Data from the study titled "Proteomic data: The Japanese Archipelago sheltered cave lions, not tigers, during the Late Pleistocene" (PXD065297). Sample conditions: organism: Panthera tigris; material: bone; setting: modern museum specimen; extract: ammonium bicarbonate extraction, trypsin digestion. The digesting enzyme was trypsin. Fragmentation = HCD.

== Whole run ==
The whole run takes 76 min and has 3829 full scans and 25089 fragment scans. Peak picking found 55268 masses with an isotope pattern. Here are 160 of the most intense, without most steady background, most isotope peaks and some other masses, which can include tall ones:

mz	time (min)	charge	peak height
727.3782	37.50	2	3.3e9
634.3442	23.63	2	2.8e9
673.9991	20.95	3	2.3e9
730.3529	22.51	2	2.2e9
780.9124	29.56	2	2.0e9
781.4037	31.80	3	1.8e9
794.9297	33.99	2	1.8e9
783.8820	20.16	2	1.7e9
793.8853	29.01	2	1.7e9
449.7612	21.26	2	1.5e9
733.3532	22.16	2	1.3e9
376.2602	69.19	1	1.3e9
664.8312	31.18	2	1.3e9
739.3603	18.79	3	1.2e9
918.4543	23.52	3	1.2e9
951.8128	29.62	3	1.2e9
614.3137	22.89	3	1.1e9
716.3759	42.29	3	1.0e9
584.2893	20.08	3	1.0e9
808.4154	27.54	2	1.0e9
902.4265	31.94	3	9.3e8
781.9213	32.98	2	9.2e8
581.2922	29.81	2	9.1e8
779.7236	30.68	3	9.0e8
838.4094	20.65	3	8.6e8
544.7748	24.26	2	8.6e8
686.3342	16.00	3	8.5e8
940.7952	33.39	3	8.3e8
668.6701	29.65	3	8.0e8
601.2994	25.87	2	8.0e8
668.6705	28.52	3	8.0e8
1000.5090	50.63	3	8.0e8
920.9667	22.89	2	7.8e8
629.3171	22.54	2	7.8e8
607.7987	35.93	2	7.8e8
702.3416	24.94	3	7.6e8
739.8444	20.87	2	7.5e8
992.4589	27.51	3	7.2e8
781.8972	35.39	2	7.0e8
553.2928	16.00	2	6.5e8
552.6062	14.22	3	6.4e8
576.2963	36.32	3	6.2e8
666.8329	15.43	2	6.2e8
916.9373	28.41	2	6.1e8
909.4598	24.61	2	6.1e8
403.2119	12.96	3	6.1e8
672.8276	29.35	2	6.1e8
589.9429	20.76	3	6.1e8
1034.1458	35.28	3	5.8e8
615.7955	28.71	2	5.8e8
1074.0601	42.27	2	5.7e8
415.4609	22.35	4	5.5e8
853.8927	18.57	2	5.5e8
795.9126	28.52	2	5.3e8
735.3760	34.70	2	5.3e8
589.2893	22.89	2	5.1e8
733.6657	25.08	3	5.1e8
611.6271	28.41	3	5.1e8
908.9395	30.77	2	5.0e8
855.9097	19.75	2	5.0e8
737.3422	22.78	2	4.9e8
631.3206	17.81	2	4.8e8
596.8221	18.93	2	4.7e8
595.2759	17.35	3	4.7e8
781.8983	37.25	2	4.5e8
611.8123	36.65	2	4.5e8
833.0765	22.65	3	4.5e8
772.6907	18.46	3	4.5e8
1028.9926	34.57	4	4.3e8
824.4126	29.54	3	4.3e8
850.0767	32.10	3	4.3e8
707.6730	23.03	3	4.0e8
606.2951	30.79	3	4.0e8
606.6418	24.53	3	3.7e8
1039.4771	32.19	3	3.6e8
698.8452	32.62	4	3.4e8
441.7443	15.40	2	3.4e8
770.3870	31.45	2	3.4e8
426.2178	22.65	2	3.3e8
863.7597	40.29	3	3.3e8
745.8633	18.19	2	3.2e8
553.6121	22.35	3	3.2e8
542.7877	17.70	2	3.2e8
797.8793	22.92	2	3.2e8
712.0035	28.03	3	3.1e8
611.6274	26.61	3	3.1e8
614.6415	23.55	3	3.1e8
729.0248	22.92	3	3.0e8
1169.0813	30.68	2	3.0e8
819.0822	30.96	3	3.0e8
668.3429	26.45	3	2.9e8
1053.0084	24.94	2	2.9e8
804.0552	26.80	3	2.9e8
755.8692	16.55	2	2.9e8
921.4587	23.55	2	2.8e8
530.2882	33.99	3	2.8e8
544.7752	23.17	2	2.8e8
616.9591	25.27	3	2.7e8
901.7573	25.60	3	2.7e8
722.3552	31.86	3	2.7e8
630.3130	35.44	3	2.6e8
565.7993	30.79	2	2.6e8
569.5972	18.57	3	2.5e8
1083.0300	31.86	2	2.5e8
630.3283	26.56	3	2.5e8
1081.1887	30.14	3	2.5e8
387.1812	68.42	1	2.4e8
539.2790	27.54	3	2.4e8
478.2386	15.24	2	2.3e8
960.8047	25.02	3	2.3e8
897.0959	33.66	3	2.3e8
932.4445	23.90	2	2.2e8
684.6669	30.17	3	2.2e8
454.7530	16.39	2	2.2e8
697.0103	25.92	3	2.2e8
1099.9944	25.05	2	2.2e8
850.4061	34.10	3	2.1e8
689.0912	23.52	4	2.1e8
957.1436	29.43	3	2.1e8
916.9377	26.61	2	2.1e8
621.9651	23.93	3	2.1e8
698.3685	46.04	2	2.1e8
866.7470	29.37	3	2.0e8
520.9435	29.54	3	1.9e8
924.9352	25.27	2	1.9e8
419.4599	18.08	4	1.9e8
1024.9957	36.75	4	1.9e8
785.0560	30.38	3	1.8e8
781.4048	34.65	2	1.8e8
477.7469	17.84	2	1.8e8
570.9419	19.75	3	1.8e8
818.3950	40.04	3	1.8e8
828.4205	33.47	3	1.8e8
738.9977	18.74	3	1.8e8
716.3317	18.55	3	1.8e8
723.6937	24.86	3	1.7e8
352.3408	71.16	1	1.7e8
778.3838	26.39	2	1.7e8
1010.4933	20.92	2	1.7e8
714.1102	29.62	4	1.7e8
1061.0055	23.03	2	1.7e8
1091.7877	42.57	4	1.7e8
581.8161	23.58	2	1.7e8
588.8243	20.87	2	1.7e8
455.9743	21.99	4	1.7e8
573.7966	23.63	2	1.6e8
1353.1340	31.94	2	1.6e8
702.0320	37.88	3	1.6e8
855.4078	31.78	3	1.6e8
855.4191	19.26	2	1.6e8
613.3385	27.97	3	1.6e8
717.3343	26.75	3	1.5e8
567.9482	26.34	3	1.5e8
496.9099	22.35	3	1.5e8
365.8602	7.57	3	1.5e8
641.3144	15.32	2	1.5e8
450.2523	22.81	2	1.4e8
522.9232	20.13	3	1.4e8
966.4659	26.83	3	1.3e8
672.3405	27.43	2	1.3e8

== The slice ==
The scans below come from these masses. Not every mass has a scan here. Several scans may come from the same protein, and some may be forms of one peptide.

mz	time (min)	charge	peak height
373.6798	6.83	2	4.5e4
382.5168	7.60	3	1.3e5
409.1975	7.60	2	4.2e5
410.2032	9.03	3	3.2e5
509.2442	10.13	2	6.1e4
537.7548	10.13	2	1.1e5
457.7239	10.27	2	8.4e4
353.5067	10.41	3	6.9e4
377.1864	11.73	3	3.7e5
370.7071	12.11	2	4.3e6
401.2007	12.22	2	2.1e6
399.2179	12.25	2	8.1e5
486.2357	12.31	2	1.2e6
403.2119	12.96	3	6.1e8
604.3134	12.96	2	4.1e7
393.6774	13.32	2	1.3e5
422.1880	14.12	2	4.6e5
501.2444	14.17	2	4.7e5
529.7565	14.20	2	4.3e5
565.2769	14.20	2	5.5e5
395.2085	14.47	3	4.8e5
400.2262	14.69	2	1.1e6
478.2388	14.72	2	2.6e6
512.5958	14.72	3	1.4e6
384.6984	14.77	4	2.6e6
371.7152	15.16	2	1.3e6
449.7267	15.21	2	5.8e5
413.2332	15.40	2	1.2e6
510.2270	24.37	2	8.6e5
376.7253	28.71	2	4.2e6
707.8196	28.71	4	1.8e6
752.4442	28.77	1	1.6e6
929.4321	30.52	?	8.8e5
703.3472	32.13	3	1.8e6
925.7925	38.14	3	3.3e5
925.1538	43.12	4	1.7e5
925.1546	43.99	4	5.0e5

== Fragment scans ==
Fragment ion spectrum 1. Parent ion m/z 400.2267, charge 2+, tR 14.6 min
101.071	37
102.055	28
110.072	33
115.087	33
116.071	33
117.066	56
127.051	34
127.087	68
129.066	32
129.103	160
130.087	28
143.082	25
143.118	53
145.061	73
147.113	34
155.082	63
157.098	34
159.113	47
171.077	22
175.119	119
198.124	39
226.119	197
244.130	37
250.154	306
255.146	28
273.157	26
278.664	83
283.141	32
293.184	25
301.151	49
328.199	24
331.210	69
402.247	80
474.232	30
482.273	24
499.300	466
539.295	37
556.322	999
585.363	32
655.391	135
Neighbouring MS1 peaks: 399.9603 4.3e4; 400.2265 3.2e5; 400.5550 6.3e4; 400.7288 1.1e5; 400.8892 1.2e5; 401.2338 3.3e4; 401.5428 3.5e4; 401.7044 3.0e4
Best match: GSVGPAGVR - 99%
Assignments:
- 101.071: int AG-28
- 117.066: a2
- 127.051: b2-18
- 127.087: int GP-28
- 129.066: int AG
- 129.103: int VG-28
- 145.061: b2
- 155.082: int GP
- 157.098: int VG
- 175.119: y1
- 226.119: b3-18
- 244.130: b3
- 250.154: y5^2
- 273.157: a4
- 278.664: y6^2
- 283.141: b4-18
- 301.151: b4
- 328.199: y7^2
- 331.210: y3
- 402.247: y4
- 482.273: y5-17
- 499.300: y5
- 539.295: y6-17
- 556.322: y6
- 655.391: y7

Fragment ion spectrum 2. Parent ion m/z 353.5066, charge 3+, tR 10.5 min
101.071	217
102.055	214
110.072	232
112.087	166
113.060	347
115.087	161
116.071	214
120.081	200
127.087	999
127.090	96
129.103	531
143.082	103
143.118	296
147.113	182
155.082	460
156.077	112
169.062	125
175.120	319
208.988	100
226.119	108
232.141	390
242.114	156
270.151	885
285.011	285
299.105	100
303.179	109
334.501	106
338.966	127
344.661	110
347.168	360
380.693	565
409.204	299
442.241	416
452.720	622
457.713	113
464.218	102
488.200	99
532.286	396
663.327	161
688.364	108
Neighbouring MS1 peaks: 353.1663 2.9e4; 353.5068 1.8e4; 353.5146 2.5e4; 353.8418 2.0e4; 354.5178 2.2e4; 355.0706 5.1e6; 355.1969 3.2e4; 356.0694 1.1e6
Best match: GPSGPMGKDGR - 99%
Assignments:
- 112.087: imm. R-17
- 127.087: a2
- 155.082: b2
- 175.120: y1
- 232.141: y2
- 242.114: b3
- 334.501: y10^3
- 347.168: y3
- 380.693: y7^2
- 409.204: y8^2
- 452.720: y9^2
- 532.286: y5
- 663.327: y6

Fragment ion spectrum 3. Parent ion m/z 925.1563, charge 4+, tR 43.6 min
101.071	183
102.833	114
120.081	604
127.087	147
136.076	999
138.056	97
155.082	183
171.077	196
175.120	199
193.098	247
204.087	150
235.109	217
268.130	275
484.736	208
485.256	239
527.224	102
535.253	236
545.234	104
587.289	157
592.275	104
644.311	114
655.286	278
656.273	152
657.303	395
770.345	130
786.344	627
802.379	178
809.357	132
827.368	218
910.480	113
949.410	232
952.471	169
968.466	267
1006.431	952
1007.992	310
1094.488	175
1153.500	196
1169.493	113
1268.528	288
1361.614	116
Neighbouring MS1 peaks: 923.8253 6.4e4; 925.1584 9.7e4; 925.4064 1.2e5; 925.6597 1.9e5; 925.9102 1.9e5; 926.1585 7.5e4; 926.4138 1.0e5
Best match: GSQGSQGPAGPPGP[Oxidation]P[Oxidation]GPP[Oxidation]GP[Oxidation]P[Oxidation]GPSGGGYDFGYEGDFYR - 20%; or GSQGSQGPAGPP[Oxidation]GP[Oxidation]P[Oxidation]GPPGP[Oxidation]P[Oxidation]GPSGGGYDFGYEGDFYR - 15%
Assignments (best match):
- 101.071: imm. Q
- 120.081: imm. F
- 127.087: int GP-28
- 136.076: imm. Y
- 155.082: int GP
- 171.077: int GP[Oxidation]
- 175.120: y1
- 268.130: int PGP[Oxidation]
- 485.256: y3
- 527.224: b6-18
- 535.253: int PPGP[Oxidation]P[Oxidation]G
- 545.234: b6
- 657.303: y5
- 770.345: b9
- 786.344: y6
- 809.357: b10-18
- 827.368: b10
- 949.410: y7
- 1006.431: y8
- 1153.500: y9
- 1268.528: y10
- 1361.614: b16

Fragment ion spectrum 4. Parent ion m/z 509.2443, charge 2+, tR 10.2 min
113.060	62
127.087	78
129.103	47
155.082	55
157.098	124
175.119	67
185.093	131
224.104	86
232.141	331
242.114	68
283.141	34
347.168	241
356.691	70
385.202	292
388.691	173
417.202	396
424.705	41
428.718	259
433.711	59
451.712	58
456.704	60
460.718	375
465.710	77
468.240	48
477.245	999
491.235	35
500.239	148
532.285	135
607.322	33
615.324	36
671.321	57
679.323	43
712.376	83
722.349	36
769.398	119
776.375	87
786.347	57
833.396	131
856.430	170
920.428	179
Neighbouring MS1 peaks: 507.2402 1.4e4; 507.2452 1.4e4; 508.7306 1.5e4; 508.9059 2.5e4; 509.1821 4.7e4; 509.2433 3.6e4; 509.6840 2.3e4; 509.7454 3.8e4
Compared with scan 2, the neutral mass is about 41.02 Da lighter. Recurring here: that scan's y1, y2, y3 and y5. Moved by the same mass, divided by the ion's charge: scan 2's y8^2 to 388.691 (y7^2 here).
Best match: PSGPM[Oxidation]GKDGR - 98%
Assignments:
- 127.087: int GP-28
- 155.082: int GP
- 157.098: a2
- 175.119: y1
- 185.093: b2
- 224.104: b3-18
- 232.141: y2
- 242.114: b3
- 347.168: y3
- 356.691: y7-64^2
- 385.202: y8-64^2
- 388.691: y7^2
- 417.202: y8^2
- 428.718: y9-64^2
- 451.712: y9-18^2
- 460.718: y9^2
- 477.245: precursor-64^2
- 500.239: precursor-18^2
- 532.285: y5
- 607.322: b7-64
- 615.324: y6-64
- 671.321: b7
- 679.323: y6
- 712.376: y7-64
- 722.349: b8-64
- 769.398: y8-64
- 776.375: y7
- 786.347: b8
- 833.396: y8
- 856.430: y9-64
- 920.428: y9

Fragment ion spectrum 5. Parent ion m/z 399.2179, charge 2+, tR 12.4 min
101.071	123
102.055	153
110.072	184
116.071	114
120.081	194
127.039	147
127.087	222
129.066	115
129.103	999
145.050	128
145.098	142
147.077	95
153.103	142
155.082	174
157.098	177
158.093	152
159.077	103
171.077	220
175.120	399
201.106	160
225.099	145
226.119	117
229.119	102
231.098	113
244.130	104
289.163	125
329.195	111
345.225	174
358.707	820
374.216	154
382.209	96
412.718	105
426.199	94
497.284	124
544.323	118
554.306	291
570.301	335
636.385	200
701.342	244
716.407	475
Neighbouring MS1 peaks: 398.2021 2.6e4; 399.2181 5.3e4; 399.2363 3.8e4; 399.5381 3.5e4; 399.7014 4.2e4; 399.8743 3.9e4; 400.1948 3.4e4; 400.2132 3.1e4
Best match: GSVGPAGPR - 98%
Assignments:
- 158.093: y1-17
- 175.120: y1
- 226.119: b3-18
- 244.130: b3
- 329.195: y3
- 497.284: y5
- 554.306: y6

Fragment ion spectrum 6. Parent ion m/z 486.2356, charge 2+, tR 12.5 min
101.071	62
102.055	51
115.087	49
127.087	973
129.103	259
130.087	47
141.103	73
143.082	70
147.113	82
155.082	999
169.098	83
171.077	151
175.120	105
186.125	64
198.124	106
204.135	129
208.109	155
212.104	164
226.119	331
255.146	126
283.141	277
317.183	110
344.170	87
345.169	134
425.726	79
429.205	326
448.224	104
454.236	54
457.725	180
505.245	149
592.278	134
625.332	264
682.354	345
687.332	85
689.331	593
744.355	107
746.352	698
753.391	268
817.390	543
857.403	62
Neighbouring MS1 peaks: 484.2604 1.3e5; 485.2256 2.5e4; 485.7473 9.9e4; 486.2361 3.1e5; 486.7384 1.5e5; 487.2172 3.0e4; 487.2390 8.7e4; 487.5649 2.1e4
Best match: GPAGPSGPM[Oxidation]GK - 98%
Assignments:
- 127.087: a2
- 129.103: y1-18
- 130.087: y1-17
- 141.103: int PA-28
- 147.113: y1
- 155.082: b2
- 169.098: int PA
- 186.125: y2-18
- 198.124: a3
- 204.135: y2
- 208.109: b3-18
- 226.119: b3
- 255.146: a4
- 283.141: b4
- 345.169: y7^2
- 425.726: y10-64^2
- 448.224: y4
- 454.236: precursor-64^2
- 457.725: y10^2
- 505.245: y5
- 592.278: y6
- 625.332: y7-64
- 682.354: y8-64
- 689.331: y7
- 746.352: y8
- 753.391: y9-64
- 817.390: y9

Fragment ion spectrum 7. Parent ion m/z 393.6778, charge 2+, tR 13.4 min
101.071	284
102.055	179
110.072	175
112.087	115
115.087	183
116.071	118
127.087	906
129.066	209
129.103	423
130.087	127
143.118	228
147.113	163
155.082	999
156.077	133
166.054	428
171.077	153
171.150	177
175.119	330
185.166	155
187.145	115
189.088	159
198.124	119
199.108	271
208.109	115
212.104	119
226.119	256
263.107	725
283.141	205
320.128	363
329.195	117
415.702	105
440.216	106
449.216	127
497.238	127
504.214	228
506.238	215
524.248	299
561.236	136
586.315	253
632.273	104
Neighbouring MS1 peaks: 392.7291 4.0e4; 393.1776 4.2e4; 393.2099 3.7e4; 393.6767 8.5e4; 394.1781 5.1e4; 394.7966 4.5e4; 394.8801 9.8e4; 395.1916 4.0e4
Against scan 6, this peptide measures about 185.12 Da lighter. The peaks in common include that scan's b2, b3 and b4. Moved by the same mass: scan 6's y4 to 263.107 (y2 here), y5 to 320.128 (y3 here), y7 to 504.214 (y5 here), y8 to 561.236 (y6 here), y9 to 632.273 (y7 here).
Best match: GPAGPSGPM[Oxidation] - 95%
Assignments:
- 101.071: int AG-28
- 102.055: y1-64
- 127.087: a2
- 129.066: int AG
- 155.082: b2
- 166.054: y1
- 198.124: a3
- 199.108: y2-64
- 208.109: b3-18
- 226.119: b3
- 263.107: y2
- 283.141: b4
- 320.128: y3
- 440.216: y5-64
- 449.216: b6-18
- 497.238: y6-64
- 504.214: y5
- 506.238: b7-18
- 524.248: b7
- 561.236: y6
- 632.273: y7

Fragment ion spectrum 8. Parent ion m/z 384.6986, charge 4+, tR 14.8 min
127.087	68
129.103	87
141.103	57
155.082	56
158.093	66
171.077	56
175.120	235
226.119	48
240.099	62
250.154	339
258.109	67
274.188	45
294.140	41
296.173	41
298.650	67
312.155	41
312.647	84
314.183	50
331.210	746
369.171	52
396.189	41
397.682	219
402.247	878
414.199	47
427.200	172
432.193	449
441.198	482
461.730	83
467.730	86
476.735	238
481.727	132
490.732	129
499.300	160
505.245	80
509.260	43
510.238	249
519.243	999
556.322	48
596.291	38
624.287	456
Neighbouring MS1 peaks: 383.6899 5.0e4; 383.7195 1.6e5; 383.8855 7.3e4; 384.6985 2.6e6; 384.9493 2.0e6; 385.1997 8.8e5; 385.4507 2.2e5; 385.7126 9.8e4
Compared with scan 1, this peptide measures about 736.33 Da heavier. The peaks in common include that scan's y1, y3, y4, y5, y5^2 and y6.
Best match: DGRTGHP[Oxidation]GSVGPAGVR - 90%
Assignments:
- 127.087: int GP-28
- 155.082: int GP
- 158.093: y1-17
- 171.077: int P[Oxidation]G
- 175.120: y1
- 226.119: int GPA
- 240.099: int P[Oxidation]GS-18
- 250.154: y5^2
- 258.109: int P[Oxidation]GS
- 274.188: y2
- 312.647: b6^2
- 314.183: y3-17
- 331.210: y3
- 369.171: b7^2
- 397.682: b8^2
- 402.247: y4
- 414.199: int P[Oxidation]GSVG
- 432.193: b9-18^2
- 441.198: b9^2
- 481.727: b10-18^2
- 490.732: b10^2
- 499.300: y5
- 510.238: b11-18^2
- 519.243: b11^2
- 556.322: y6
- 596.291: a6
- 624.287: b6

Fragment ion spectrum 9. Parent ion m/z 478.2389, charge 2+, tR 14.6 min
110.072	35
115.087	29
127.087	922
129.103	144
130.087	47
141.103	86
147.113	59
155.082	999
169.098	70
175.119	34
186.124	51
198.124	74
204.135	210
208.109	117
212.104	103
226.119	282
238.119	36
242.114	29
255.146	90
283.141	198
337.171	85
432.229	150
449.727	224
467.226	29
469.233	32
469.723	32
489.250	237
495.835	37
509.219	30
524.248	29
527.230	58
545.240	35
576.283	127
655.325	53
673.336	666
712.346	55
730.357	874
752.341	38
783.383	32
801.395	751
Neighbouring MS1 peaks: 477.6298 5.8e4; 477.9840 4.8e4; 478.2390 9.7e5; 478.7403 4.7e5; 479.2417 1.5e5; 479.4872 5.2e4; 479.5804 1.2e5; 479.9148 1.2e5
Compared with scan 6, the neutral mass is about 15.99 Da lighter. Shared peaks include that scan's b2, b3, b4, y1 and y2. Moved by the same mass, divided by the ion's charge: that scan's y4 to 432.229, y5 to 489.250, y6 to 576.283, y7 to 673.336, y7^2 to 337.171.
Best match: GPAGPSGPMGK - 99%
Assignments:
- 127.087: a2
- 129.103: y1-18
- 130.087: y1-17
- 141.103: int PA-28
- 147.113: y1
- 155.082: b2
- 169.098: int PA
- 186.124: y2-18
- 198.124: a3
- 204.135: y2
- 208.109: b3-18
- 226.119: b3
- 242.114: int GPS
- 255.146: a4
- 283.141: b4
- 337.171: y7^2
- 432.229: y4
- 449.727: y10^2
- 467.226: b6
- 469.233: precursor-18^2
- 469.723: precursor-17^2
- 489.250: y5
- 524.248: b7
- 527.230: int PSGPMG
- 576.283: y6
- 655.325: y7-18
- 673.336: y7
- 712.346: y8-18
- 730.357: y8
- 752.341: b9
- 783.383: y9-18
- 801.395: y9

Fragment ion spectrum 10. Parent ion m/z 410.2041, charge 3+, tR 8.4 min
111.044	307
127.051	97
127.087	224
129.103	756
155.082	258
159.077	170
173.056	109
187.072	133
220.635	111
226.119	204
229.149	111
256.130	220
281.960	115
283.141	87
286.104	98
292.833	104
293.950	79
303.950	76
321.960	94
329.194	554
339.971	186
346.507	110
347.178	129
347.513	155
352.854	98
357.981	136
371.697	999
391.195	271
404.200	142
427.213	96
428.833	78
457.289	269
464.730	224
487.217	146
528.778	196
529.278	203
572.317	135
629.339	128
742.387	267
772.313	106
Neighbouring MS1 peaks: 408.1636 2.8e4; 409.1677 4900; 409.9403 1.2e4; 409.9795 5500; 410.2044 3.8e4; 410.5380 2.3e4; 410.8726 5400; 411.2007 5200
Best match: GDKGEP[Oxidation]GDKGPR - 90%
Assignments:
- 127.087: int GP-28
- 155.082: int GP
- 159.077: int GE-28
- 173.056: b2
- 187.072: int GE
- 220.635: y4-17^2
- 229.149: y4^2
- 283.141: b3-18
- 286.104: int P[Oxidation]GD
- 329.194: y3
- 352.854: y10^3
- 371.697: y7^2
- 391.195: y11^3
- 404.200: precursor-18^3
- 427.213: y8-18^2
- 457.289: y4
- 464.730: y9^2
- 487.217: b5
- 528.778: y10^2
- 529.278: y10^2 isotope
- 572.317: y5
- 629.339: y6
- 742.387: y7
- 772.313: b8

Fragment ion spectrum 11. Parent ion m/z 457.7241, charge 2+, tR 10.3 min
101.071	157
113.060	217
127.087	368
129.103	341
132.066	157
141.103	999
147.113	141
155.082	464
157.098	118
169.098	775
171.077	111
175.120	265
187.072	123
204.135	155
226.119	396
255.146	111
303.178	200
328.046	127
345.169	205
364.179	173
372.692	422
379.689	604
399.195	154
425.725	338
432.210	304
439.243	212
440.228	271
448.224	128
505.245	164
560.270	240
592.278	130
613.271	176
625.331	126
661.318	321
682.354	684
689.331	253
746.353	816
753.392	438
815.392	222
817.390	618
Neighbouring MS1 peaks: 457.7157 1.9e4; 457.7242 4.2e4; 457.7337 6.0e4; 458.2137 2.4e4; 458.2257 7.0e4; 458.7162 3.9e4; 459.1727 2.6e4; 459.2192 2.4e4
Against scan 6, the neutral mass is about 57.02 Da lighter. Shared peaks include scan 6's y2, y4, y5, y6, y7, y7^2, y8 and y9. Moved by the same mass: that scan's b3 to 169.098 (b2 here), b4 to 226.119 (b3 here).
Best match: PAGPSGPM[Oxidation]GK - 70%; or PAGPSGP[Oxidation]MGK - 30%
Assignments (best match):
- 129.103: y1-18
- 141.103: a2
- 147.113: y1
- 169.098: b2
- 204.135: y2
- 226.119: b3
- 345.169: y7^2
- 425.725: precursor-64^2
- 448.224: y4
- 505.245: y5
- 592.278: y6
- 625.331: y7-64
- 682.354: y8-64
- 689.331: y7
- 746.353: y8
- 753.392: y9-64
- 817.390: y9

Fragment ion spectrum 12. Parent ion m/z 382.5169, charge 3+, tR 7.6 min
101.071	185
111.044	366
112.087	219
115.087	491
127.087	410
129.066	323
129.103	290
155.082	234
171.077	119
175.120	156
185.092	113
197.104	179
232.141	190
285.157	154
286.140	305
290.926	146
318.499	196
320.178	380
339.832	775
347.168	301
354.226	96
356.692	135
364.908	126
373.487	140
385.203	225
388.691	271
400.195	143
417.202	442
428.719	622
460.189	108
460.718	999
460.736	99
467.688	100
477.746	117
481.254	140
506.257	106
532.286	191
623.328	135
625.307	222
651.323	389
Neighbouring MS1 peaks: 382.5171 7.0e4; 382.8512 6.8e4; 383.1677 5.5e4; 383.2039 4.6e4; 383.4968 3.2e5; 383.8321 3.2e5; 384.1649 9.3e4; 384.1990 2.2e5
Relative to scan 4, this peptide measures about 128.05 Da heavier. The peaks in common include scan 4's y1, y2, y3, y5, y7^2, y8^2 and y9^2.
Best match: AGPSGPM[Oxidation]GKDGR - 80%; or AGPSGP[Oxidation]MGKDGR - 20%
Assignments (best match):
- 101.071: a2
- 112.087: imm. R-17
- 129.066: b2
- 175.120: y1
- 232.141: y2
- 339.832: y10^3
- 347.168: y3
- 356.692: y7-64^2
- 385.203: y8-64^2
- 388.691: y7^2
- 400.195: b9^2
- 417.202: y8^2
- 428.719: y9-64^2
- 460.718: y9^2
- 532.286: y5

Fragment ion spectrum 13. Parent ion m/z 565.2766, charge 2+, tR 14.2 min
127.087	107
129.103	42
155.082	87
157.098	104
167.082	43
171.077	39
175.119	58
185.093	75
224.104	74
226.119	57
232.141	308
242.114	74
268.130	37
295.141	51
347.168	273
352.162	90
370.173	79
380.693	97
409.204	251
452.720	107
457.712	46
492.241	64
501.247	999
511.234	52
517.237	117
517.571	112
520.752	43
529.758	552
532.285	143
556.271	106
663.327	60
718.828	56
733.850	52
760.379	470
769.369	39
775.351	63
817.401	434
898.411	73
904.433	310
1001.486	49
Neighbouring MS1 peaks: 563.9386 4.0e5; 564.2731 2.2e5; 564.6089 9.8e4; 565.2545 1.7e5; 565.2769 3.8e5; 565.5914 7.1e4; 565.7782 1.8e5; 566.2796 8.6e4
Compared with scan 2, this peptide measures about 71.04 Da heavier. Shared peaks include that scan's y1, y2, y3, y5, y6, y7^2, y8^2 and y9^2. Moved by the same mass: that scan's b2 to 226.119 (b3 here).
Best match: AGPSGPMGKDGR - 99%
Assignments:
- 127.087: int GP-28
- 155.082: int GP
- 157.098: int PS-28
- 167.082: int PS-18
- 175.119: y1
- 185.093: int PS
- 224.104: int GPS-18
- 226.119: b3
- 232.141: y2
- 242.114: int GPS
- 295.141: b4-18
- 347.168: y3
- 352.162: b5-18
- 370.173: b5
- 380.693: y7^2
- 409.204: y8^2
- 452.720: y9^2
- 492.241: y10-18^2
- 501.247: y10^2
- 520.752: y11-18^2
- 529.758: y11^2
- 532.285: y5
- 556.271: precursor-18^2
- 663.327: y6
- 760.379: y7
- 817.401: y8
- 898.411: b10
- 904.433: y9
- 1001.486: y10

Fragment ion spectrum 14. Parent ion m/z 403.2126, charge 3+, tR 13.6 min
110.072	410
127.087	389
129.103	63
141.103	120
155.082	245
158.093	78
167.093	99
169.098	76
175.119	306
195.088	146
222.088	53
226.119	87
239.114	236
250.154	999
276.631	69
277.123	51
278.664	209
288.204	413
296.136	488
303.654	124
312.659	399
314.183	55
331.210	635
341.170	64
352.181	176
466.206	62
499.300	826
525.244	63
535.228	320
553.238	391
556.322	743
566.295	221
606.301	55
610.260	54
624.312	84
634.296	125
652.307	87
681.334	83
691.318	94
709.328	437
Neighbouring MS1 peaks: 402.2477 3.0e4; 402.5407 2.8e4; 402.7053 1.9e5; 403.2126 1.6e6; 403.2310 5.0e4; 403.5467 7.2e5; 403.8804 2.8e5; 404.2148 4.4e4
Compared with scan 8, the neutral mass is about 328.15 Da lighter. Shared peaks include that scan's y1, y3, y5, y5^2 and y6. Moved by the same mass, divided by the ion's charge: that scan's b6 to 296.136 (b3 here), b9^2 to 277.123 (b6^2 here).
Best match: TGHP[Oxidation]GSVGPAGVR - 70%
Assignments:
- 110.072: imm. H
- 127.087: int GP-28
- 141.103: int PA-28
- 155.082: int GP
- 158.093: y1-17
- 167.093: int GH-28
- 169.098: int PA
- 175.119: y1
- 195.088: int GH
- 226.119: int GPA
- 250.154: y5^2
- 277.123: b6^2
- 278.664: y6^2
- 296.136: b3
- 314.183: y3-17
- 331.210: y3
- 466.206: b5
- 499.300: y5
- 525.244: a6
- 535.228: b6-18
- 553.238: b6
- 556.322: y6
- 624.312: a7
- 634.296: b7-18
- 652.307: b7
- 681.334: a8
- 691.318: b8-18
- 709.328: b8

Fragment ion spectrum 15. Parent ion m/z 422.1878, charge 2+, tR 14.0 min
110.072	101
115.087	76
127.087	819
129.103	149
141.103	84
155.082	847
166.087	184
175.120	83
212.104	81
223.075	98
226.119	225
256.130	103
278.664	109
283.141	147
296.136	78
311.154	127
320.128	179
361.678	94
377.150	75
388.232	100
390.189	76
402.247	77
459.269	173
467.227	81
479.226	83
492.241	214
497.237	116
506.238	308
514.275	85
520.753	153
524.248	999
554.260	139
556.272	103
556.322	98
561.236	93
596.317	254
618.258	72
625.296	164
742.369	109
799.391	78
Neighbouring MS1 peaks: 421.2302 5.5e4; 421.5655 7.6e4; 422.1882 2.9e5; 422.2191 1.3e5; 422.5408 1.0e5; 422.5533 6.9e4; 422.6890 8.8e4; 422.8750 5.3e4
Compared with scan 7, this peptide measures about 57.02 Da heavier. Shared peaks include that scan's b2, b3, b4 and b7. Moved by the same mass: scan 7's y1 to 223.075 (y2 here), y2 to 320.128 (y3 here), y3 to 377.150 (y4 here), y5 to 561.236 (y6 here), y6 to 618.258 (y7 here).
Best match: GPAGPSGPM[Oxidation]G - 95%
Assignments:
- 127.087: a2
- 155.082: b2
- 223.075: y2
- 226.119: b3
- 256.130: y3-64
- 283.141: b4
- 320.128: y3
- 377.150: y4
- 390.189: precursor-64^2
- 467.227: b6
- 497.237: y6-64
- 506.238: b7-18
- 524.248: b7
- 554.260: y7-64
- 561.236: y6
- 618.258: y7
- 625.296: y8-64

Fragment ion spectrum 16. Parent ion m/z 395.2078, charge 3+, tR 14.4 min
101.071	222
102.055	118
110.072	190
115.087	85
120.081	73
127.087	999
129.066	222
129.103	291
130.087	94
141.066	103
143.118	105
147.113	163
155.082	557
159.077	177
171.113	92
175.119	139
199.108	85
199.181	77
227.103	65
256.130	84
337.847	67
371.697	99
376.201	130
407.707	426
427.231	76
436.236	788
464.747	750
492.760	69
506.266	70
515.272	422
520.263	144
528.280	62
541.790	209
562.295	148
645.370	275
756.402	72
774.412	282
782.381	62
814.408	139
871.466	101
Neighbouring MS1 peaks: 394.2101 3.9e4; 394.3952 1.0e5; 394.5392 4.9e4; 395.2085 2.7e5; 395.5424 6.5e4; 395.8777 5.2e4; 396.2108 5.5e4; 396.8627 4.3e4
Best match: GPTGPQ[Deamidated]GIRGDK - 99%
Assignments:
- 127.087: a2
- 129.103: y1-18
- 130.087: y1-17
- 141.066: int TG-18
- 143.118: int GI-28
- 147.113: y1
- 155.082: b2
- 159.077: int TG
- 171.113: int GI
- 199.108: int PT
- 227.103: int PQ[Deamidated]
- 256.130: b3
- 376.201: y11^3
- 427.231: y8-18^2
- 436.236: y8^2
- 464.747: y9^2
- 506.266: y10-18^2
- 515.272: y10^2
- 645.370: y6
- 756.402: y7-18
- 774.412: y7
- 871.466: y8

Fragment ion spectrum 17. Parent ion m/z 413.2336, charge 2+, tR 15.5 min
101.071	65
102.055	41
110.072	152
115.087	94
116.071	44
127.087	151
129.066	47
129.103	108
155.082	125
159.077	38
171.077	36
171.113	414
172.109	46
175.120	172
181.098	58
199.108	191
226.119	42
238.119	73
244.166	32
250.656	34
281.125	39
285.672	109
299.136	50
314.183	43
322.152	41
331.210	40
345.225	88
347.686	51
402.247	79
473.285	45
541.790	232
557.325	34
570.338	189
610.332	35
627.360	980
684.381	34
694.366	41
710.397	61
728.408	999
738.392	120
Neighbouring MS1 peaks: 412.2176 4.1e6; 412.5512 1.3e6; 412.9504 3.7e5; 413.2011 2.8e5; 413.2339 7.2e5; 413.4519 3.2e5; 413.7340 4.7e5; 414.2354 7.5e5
Best match: PTGPQGIR - 99%
Assignments:
- 101.071: imm. Q
- 127.087: int GP-28
- 155.082: int GP
- 159.077: int TG
- 171.113: a2
- 175.120: y1
- 181.098: b2-18
- 199.108: b2
- 226.119: int PQ
- 238.119: b3-18
- 285.672: y5^2
- 314.183: y6^2
- 345.225: y3
- 473.285: y4
- 570.338: y5
- 610.332: y6-17
- 627.360: y6
- 710.397: y7-18
- 728.408: y7

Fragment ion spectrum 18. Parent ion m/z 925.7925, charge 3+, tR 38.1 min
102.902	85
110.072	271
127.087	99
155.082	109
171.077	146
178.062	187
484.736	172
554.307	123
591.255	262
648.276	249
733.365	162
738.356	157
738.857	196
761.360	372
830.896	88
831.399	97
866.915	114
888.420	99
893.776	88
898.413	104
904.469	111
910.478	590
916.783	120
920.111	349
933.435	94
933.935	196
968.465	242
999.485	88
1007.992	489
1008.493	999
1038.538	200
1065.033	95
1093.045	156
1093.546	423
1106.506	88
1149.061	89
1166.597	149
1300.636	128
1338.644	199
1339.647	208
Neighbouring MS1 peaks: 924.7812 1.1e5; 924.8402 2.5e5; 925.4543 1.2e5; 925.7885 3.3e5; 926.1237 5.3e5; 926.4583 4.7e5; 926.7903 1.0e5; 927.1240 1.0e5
Best match: GHNGLQGLPGLAGQHGDQGAP[Oxidation]GSVGPAGPR - 35%
Assignments:
- 110.072: imm. H
- 554.307: y6
- 738.356: y16^2
- 738.857: y16^2 isotope
- 830.896: y18^2
- 831.399: y18^2 isotope
- 910.478: y10
- 1038.538: y12
- 1166.597: y13
- 1338.644: y15
- 1339.647: y15 isotope

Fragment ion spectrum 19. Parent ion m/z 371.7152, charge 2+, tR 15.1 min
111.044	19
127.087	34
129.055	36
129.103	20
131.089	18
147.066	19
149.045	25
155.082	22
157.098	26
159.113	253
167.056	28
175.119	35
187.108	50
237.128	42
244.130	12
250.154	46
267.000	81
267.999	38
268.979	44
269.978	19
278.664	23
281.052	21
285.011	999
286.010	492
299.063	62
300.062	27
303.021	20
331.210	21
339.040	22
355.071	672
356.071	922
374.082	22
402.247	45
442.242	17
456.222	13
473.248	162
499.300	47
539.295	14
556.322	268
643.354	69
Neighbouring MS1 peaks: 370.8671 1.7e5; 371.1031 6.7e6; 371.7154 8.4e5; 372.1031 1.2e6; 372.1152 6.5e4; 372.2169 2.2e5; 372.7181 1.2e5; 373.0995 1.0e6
Compared with scan 1, the neutral mass is about 57.02 Da lighter. The peaks in common include scan 1's y1, y3, y4, y5, y5^2, y6 and y6^2. Moved by the same mass: that scan's b3 to 187.108 (b2 here), b4 to 244.130 (b3 here).
Best match: SVGPAGVR - 80%
Assignments:
- 159.113: a2
- 175.119: y1
- 187.108: b2
- 244.130: b3
- 250.154: y5^2
- 278.664: y6^2
- 331.210: y3
- 402.247: y4
- 499.300: y5
- 539.295: y6-17
- 556.322: y6

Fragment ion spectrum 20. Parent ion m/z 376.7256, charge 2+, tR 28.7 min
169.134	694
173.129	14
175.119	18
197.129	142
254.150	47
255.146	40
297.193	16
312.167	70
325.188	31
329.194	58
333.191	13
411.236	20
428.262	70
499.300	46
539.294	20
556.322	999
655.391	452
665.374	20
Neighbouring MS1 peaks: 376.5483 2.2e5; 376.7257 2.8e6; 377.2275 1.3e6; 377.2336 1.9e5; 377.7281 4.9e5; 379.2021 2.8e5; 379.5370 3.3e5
Best match: PVGAVGPR - 99%
Assignments:
- 169.134: a2
- 175.119: y1
- 197.129: b2
- 254.150: b3
- 255.146: y2-17
- 297.193: a4
- 312.167: y3-17
- 325.188: b4
- 329.194: y3
- 411.236: y4-17
- 428.262: y4
- 499.300: y5
- 539.294: y6-17
- 556.322: y6
- 655.391: y7

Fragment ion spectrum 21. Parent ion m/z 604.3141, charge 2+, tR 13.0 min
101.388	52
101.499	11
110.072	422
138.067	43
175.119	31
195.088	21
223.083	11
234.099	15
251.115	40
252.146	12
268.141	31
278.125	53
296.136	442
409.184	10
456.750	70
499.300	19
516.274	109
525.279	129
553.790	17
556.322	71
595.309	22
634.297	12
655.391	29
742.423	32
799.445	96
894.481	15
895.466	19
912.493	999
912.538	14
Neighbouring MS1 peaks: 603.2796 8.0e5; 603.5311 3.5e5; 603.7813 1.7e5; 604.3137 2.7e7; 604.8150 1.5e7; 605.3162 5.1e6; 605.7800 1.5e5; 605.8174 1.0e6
Relative to scan 8, this peptide measures about 328.15 Da lighter. Recurring here: scan 8's y1, y5 and y6. Moved by the same mass: that scan's b6 to 296.136 (b3 here).
Best match: TGHP[Oxidation]GSVGPAGVR - 90%
Assignments:
- 110.072: imm. H
- 175.119: y1
- 195.088: int GH
- 251.115: int HP[Oxidation]
- 268.141: a3
- 278.125: b3-18
- 296.136: b3
- 409.184: b4
- 456.750: y10^2
- 499.300: y5
- 516.274: y11-18^2
- 525.279: y11^2
- 553.790: y12^2
- 556.322: y6
- 595.309: precursor-18^2
- 634.297: b7-18
- 655.391: y7
- 742.423: y8
- 799.445: y9
- 894.481: y10-18
- 895.466: y10-17
- 912.493: y10

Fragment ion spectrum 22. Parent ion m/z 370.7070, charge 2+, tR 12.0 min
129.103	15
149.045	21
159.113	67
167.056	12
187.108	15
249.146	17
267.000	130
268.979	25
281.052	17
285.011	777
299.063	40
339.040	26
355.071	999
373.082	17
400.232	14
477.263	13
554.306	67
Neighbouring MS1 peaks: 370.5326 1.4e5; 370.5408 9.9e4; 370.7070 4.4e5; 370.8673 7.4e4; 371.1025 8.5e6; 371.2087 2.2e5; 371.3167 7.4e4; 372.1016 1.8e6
Best match: SVGPAGPR - 75%
Assignments:
- 159.113: a2
- 187.108: b2
- 249.146: y5^2
- 400.232: y4
- 554.306: y6

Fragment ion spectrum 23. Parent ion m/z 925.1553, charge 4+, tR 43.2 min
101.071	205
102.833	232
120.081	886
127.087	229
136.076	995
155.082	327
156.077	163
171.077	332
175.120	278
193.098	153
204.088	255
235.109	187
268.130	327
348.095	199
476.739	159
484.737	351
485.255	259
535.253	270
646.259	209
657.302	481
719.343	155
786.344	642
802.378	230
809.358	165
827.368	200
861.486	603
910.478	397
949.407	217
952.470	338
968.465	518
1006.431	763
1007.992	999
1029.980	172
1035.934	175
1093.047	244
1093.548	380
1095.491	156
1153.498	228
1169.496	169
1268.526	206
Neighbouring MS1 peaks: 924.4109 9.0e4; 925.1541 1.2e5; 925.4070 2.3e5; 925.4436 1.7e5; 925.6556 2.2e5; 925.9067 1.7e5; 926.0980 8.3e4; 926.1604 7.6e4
Best match: no reliable match

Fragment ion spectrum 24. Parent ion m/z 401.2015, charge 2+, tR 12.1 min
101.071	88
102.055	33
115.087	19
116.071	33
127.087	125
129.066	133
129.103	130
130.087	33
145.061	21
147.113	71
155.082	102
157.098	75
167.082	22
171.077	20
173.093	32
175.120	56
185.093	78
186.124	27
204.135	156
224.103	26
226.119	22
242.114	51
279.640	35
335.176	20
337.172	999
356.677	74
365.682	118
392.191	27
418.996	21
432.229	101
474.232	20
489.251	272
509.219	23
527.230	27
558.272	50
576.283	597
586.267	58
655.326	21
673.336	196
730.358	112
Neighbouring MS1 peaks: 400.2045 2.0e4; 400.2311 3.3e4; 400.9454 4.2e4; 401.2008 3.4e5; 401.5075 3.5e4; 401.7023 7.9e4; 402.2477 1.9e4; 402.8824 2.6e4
Relative to scan 9, the neutral mass is about 154.07 Da lighter. The peaks in common include that scan's y1, y2, y4, y5, y6, y7, y7^2 and y8. Moved by the same mass: scan 9's b4 to 129.066 (b2 here).
Best match: AGPSGPMGK - 99%
Assignments:
- 101.071: a2
- 127.087: int GP-28
- 129.066: b2
- 129.103: y1-18
- 130.087: y1-17
- 145.061: int SG
- 147.113: y1
- 155.082: int GP
- 157.098: int PS-28
- 167.082: int PS-18
- 185.093: int PS
- 186.124: y2-18
- 204.135: y2
- 224.103: int GPS-18
- 226.119: b3
- 242.114: int GPS
- 279.640: y6-18^2
- 335.176: y3
- 337.172: y7^2
- 356.677: y8-18^2
- 365.682: y8^2
- 392.191: precursor-18^2
- 432.229: y4
- 489.251: y5
- 527.230: int PSGPMG
- 558.272: y6-18
- 576.283: y6
- 655.326: y7-18
- 673.336: y7
- 730.358: y8

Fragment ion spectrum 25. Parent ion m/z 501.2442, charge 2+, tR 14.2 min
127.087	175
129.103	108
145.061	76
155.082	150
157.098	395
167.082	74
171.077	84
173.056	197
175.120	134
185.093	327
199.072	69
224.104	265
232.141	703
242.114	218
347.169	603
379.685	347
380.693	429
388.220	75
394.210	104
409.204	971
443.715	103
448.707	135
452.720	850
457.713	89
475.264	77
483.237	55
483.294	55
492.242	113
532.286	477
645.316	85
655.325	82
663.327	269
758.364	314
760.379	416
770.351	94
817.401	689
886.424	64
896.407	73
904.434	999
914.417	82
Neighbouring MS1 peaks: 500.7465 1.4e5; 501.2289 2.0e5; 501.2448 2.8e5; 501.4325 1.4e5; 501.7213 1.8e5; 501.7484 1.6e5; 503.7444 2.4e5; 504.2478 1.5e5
Compared with scan 4, the neutral mass is about 16.00 Da lighter. Recurring here: that scan's b2, b3, y1, y2, y3 and y5. Moved by the same mass, divided by the ion's charge: scan 4's b7 to 655.325, b8 to 770.351, y6 to 663.327, y7 to 760.379, y7^2 to 380.693.
Best match: PSGPMGKDGR - 99%
Assignments:
- 127.087: int GP-28
- 145.061: int SG
- 155.082: int GP
- 157.098: a2
- 167.082: b2-18
- 173.056: int DG
- 175.120: y1
- 185.093: b2
- 224.104: b3-18
- 232.141: y2
- 242.114: b3
- 347.169: y3
- 380.693: y7^2
- 409.204: y8^2
- 443.715: y9-18^2
- 452.720: y9^2
- 475.264: y4
- 492.242: precursor-18^2
- 532.286: y5
- 645.316: y6-18
- 655.325: b7
- 663.327: y6
- 760.379: y7
- 770.351: b8
- 817.401: y8
- 886.424: y9-18
- 904.434: y9

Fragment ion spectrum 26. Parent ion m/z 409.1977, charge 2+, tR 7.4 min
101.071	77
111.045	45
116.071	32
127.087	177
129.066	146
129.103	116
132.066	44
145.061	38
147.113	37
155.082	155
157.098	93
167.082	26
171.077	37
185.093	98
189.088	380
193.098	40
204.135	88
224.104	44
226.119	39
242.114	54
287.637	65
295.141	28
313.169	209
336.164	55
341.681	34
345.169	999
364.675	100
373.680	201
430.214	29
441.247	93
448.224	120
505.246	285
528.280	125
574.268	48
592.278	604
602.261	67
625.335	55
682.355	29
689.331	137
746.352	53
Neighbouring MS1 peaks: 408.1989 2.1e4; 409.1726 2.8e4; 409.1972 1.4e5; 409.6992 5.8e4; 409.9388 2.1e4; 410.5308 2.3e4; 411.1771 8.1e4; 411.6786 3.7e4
Compared with scan 24, this peptide measures about 15.99 Da heavier. Shared peaks include scan 24's b2, b3, y1 and y2. Moved by the same mass, divided by the ion's charge: scan 24's y4 to 448.224, y5 to 505.246, y6 to 592.278, y7 to 689.331, y7^2 to 345.169.
Best match: AGPSGPM[Oxidation]GK - 70%; or AGPSGP[Oxidation]MGK - 30%
Assignments (best match):
- 101.071: a2
- 127.087: int GP-28
- 129.066: b2
- 129.103: y1-18
- 145.061: int SG
- 147.113: y1
- 155.082: int GP
- 157.098: int PS-28
- 167.082: int PS-18
- 185.093: int PS
- 204.135: y2
- 224.104: int GPS-18
- 226.119: b3
- 242.114: int GPS
- 287.637: y6-18^2
- 295.141: b4-18
- 313.169: y7-64^2
- 336.164: y7-18^2
- 341.681: y8-64^2
- 345.169: y7^2
- 364.675: y8-18^2
- 373.680: y8^2
- 430.214: y4-18
- 441.247: y5-64
- 448.224: y4
- 505.246: y5
- 528.280: y6-64
- 574.268: y6-18
- 592.278: y6
- 625.335: y7-64
- 682.355: y8-64
- 689.331: y7
- 746.352: y8

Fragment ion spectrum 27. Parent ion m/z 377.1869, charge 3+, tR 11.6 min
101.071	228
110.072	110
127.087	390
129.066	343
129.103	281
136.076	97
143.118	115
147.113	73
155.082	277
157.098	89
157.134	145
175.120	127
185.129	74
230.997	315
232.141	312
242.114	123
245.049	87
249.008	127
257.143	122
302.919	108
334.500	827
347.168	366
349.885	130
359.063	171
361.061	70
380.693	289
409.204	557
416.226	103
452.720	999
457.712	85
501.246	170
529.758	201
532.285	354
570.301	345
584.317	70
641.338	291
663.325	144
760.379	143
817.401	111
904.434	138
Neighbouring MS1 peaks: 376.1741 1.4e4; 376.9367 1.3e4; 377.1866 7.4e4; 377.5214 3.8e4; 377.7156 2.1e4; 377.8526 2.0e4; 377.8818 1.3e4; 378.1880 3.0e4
Same neutral mass as scan 13, at another charge, but 3 min earlier. Shared peaks include that scan's y7, y7^2, y8, y8^2, y9, y9^2, y10^2 and y11^2.
Best match: AGPSGPMGKDGR - 99%
Assignments:
- 101.071: a2
- 127.087: int GP-28
- 129.066: b2
- 155.082: int GP
- 175.120: y1
- 232.141: y2
- 242.114: int GPS
- 334.500: y10^3
- 347.168: y3
- 380.693: y7^2
- 409.204: y8^2
- 452.720: y9^2
- 501.246: y10^2
- 529.758: y11^2
- 532.285: y5
- 663.325: y6
- 760.379: y7
- 817.401: y8
- 904.434: y9

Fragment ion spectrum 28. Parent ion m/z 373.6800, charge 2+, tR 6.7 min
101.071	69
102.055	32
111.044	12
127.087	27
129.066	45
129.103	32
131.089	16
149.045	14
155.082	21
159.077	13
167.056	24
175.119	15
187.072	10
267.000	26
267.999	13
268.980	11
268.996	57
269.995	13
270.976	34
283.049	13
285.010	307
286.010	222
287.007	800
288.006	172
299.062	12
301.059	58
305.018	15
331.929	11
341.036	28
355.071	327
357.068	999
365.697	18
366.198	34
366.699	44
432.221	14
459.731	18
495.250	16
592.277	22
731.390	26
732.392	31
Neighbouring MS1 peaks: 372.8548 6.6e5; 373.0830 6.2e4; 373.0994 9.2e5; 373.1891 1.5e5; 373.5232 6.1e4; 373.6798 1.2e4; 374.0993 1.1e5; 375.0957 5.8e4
Best match: not identified

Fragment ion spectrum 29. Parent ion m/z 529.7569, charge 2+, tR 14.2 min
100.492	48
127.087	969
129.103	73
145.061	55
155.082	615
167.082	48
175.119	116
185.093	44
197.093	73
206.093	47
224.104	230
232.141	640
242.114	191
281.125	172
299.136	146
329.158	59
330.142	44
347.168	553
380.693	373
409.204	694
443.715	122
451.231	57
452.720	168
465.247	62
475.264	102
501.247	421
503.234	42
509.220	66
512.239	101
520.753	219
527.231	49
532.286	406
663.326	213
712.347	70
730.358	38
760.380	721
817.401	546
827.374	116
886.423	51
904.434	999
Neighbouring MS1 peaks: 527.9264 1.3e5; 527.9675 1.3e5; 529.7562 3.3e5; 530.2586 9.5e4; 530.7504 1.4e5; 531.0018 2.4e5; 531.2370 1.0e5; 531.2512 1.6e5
Same neutral mass as scan 2, in a different charge state, but 4 min later. Shared peaks include scan 2's y1, y2, y3, y5, y6, y7^2, y8^2 and y9^2.
Best match: GPSGPMGKDGR - 99%
Assignments:
- 127.087: a2
- 145.061: int SG
- 155.082: b2
- 167.082: int PS-18
- 175.119: y1
- 185.093: int PS
- 224.104: b3-18
- 232.141: y2
- 242.114: b3
- 281.125: b4-18
- 299.136: b4
- 329.158: y3-18
- 330.142: y3-17
- 347.168: y3
- 380.693: y7^2
- 409.204: y8^2
- 443.715: y9-18^2
- 452.720: y9^2
- 475.264: y4
- 501.247: y10^2
- 509.220: b6-18
- 520.753: precursor-18^2
- 527.231: b6
- 532.286: y5
- 663.326: y6
- 712.347: b8
- 760.380: y7
- 817.401: y8
- 827.374: b9
- 886.423: y9-18
- 904.434: y9

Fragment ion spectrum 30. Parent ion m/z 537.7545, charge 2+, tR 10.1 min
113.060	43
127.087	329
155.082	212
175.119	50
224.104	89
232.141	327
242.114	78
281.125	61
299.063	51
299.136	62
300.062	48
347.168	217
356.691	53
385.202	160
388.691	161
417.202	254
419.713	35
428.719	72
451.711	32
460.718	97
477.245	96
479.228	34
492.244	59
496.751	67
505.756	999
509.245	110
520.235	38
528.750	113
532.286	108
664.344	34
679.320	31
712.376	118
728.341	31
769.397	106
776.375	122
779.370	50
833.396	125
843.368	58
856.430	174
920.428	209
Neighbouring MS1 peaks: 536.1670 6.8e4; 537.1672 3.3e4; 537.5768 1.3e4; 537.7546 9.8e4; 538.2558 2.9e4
Against scan 29, this peptide measures about 16.00 Da heavier. The peaks in common include scan 29's b2, b3, b4, y1, y2, y3 and y5. Moved by the same mass, divided by the ion's charge: that scan's b8 to 728.341, b9 to 843.368, y6 to 679.320, y7 to 776.375, y7^2 to 388.691.
Best match: GPSGPM[Oxidation]GKDGR - 95%
Assignments:
- 127.087: a2
- 155.082: b2
- 175.119: y1
- 224.104: b3-18
- 232.141: y2
- 242.114: b3
- 281.125: b4-18
- 299.136: b4
- 347.168: y3
- 356.691: y7-64^2
- 385.202: y8-64^2
- 388.691: y7^2
- 417.202: y8^2
- 428.719: y9-64^2
- 451.711: y9-18^2
- 460.718: y9^2
- 477.245: y10-64^2
- 479.228: b6-64
- 505.756: precursor-64^2
- 509.245: y10^2
- 528.750: precursor-18^2
- 532.286: y5
- 664.344: b8-64
- 679.320: y6
- 712.376: y7-64
- 728.341: b8
- 769.397: y8-64
- 776.375: y7
- 779.370: b9-64
- 833.396: y8
- 843.368: b9
- 856.430: y9-64
- 920.428: y9

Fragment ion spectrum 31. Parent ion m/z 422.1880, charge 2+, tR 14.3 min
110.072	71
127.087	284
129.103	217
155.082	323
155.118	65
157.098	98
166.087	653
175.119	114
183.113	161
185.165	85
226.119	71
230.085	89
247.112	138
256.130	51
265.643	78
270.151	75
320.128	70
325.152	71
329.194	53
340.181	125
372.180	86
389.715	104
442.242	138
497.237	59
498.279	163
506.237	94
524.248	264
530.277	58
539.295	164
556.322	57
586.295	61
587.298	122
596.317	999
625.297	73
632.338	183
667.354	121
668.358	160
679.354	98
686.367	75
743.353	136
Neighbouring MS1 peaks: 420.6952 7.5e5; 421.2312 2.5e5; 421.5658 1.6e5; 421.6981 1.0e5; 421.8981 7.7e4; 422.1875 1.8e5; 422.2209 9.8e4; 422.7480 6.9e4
Best match: GPAGPSGPM[Oxidation]G - 30%; or GPAGPSGP[Oxidation]MG - 15%
Assignments (best match):
- 127.087: a2
- 155.082: b2
- 226.119: b3
- 256.130: y3-64
- 320.128: y3
- 497.237: y6-64
- 506.237: b7-18
- 524.248: b7
- 625.297: y8-64

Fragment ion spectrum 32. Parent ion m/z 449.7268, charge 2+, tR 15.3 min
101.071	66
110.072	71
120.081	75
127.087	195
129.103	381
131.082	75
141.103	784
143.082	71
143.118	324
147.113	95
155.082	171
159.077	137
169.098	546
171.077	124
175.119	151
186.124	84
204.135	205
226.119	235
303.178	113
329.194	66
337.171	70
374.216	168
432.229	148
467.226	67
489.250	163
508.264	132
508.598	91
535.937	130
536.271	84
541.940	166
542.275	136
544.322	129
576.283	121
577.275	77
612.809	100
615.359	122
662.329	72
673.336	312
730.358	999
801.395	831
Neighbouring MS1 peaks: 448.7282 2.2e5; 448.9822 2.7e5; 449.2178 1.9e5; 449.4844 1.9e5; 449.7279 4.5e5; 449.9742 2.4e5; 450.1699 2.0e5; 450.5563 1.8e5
Compared with scan 9, the neutral mass is about 57.02 Da lighter. Recurring here: scan 9's y2, y4, y5, y6, y7, y7^2, y8 and y9. Moved by the same mass: scan 9's b3 to 169.098 (b2 here), b4 to 226.119 (b3 here), b7 to 467.226 (b6 here).
Best match: PAGPSGPMGK - 99%
Assignments:
- 127.087: int GP-28
- 129.103: y1-18
- 141.103: a2
- 147.113: y1
- 155.082: int GP
- 169.098: b2
- 186.124: y2-18
- 204.135: y2
- 226.119: b3
- 337.171: y7^2
- 432.229: y4
- 467.226: b6
- 489.250: y5
- 576.283: y6
- 673.336: y7
- 730.358: y8
- 801.395: y9

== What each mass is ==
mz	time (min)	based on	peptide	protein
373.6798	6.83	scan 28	unlabelled	-
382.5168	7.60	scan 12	AGPSGPM[Oxidation]GKDGR (site uncertain)	COL1A2
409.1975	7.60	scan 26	AGPSGPM[Oxidation]GK (site uncertain)	COL1A2
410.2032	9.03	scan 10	GDKGEP[Oxidation]GDKGPR	COL1A2
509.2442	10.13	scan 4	PSGPM[Oxidation]GKDGR	COL1A2
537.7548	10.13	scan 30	GPSGPM[Oxidation]GKDGR	COL1A2
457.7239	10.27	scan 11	PAGPSGPM[Oxidation]GK (site uncertain)	COL1A2
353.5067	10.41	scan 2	GPSGPMGKDGR	COL1A2
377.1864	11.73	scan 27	AGPSGPMGKDGR	COL1A2
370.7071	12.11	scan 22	SVGPAGPR (uncertain)	COL1A2, if the peptide is right
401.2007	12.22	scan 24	AGPSGPMGK	COL1A2
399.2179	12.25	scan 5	GSVGPAGPR	COL1A2
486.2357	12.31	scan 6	GPAGPSGPM[Oxidation]GK	COL1A2
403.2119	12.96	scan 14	TGHP[Oxidation]GSVGPAGVR (uncertain)	COL1A2, if the peptide is right
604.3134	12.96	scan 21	TGHP[Oxidation]GSVGPAGVR	COL1A2
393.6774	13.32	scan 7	GPAGPSGPM[Oxidation]	COL1A2
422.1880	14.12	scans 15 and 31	GPAGPSGPM[Oxidation]G	COL1A2
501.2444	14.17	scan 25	PSGPMGKDGR	COL1A2
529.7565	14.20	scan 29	GPSGPMGKDGR	COL1A2
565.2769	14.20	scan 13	AGPSGPMGKDGR	COL1A2
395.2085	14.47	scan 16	GPTGPQ[Deamidated]GIRGDK	COL1A2
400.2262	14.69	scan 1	GSVGPAGVR	COL1A2
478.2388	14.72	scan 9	GPAGPSGPMGK	COL1A2
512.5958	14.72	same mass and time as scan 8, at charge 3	DGRTGHP[Oxidation]GSVGPAGVR	COL1A2
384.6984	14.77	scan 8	DGRTGHP[Oxidation]GSVGPAGVR	COL1A2
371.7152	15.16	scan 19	SVGPAGVR (uncertain)	COL1A2, if the peptide is right
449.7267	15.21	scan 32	PAGPSGPMGK	COL1A2
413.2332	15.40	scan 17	PTGPQGIR	COL1A2
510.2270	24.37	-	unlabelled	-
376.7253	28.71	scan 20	PVGAVGPR	COL1A2
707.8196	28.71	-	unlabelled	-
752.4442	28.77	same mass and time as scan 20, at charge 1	PVGAVGPR	COL1A2
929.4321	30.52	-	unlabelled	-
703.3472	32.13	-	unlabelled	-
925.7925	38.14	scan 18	GHNGLQGLPGLAGQHGDQGAP[Oxidation]GSVGPAGPR (only a guess)	COL1A2, if the peptide is right
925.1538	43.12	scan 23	unlabelled	-
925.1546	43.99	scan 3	GSQGSQGPAGPPGP[Oxidation]P[Oxidation]GPP[Oxidation]GP[Oxidation]P[Oxidation]GPSGGGYDFGYEGDFYR (only a guess)	COL1A2, if the peptide is right

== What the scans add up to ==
- Scans 1, 2, 4, 5, 6, 7, 8, 9, 10, 11, 12, 13, 15, 16, 17, 20, 21, 24, 25, 26, 27, 29, 30 and 32: 16 peptides of Collagen type I alpha 2 chain (COL1A2, A0A8C8XMR9, Panthera leo). These scans cover residues 990-1018 and 1046-1081 of its 1367 residues. Scans 3, 14, 18, 19, 22 and 31 may belong here too.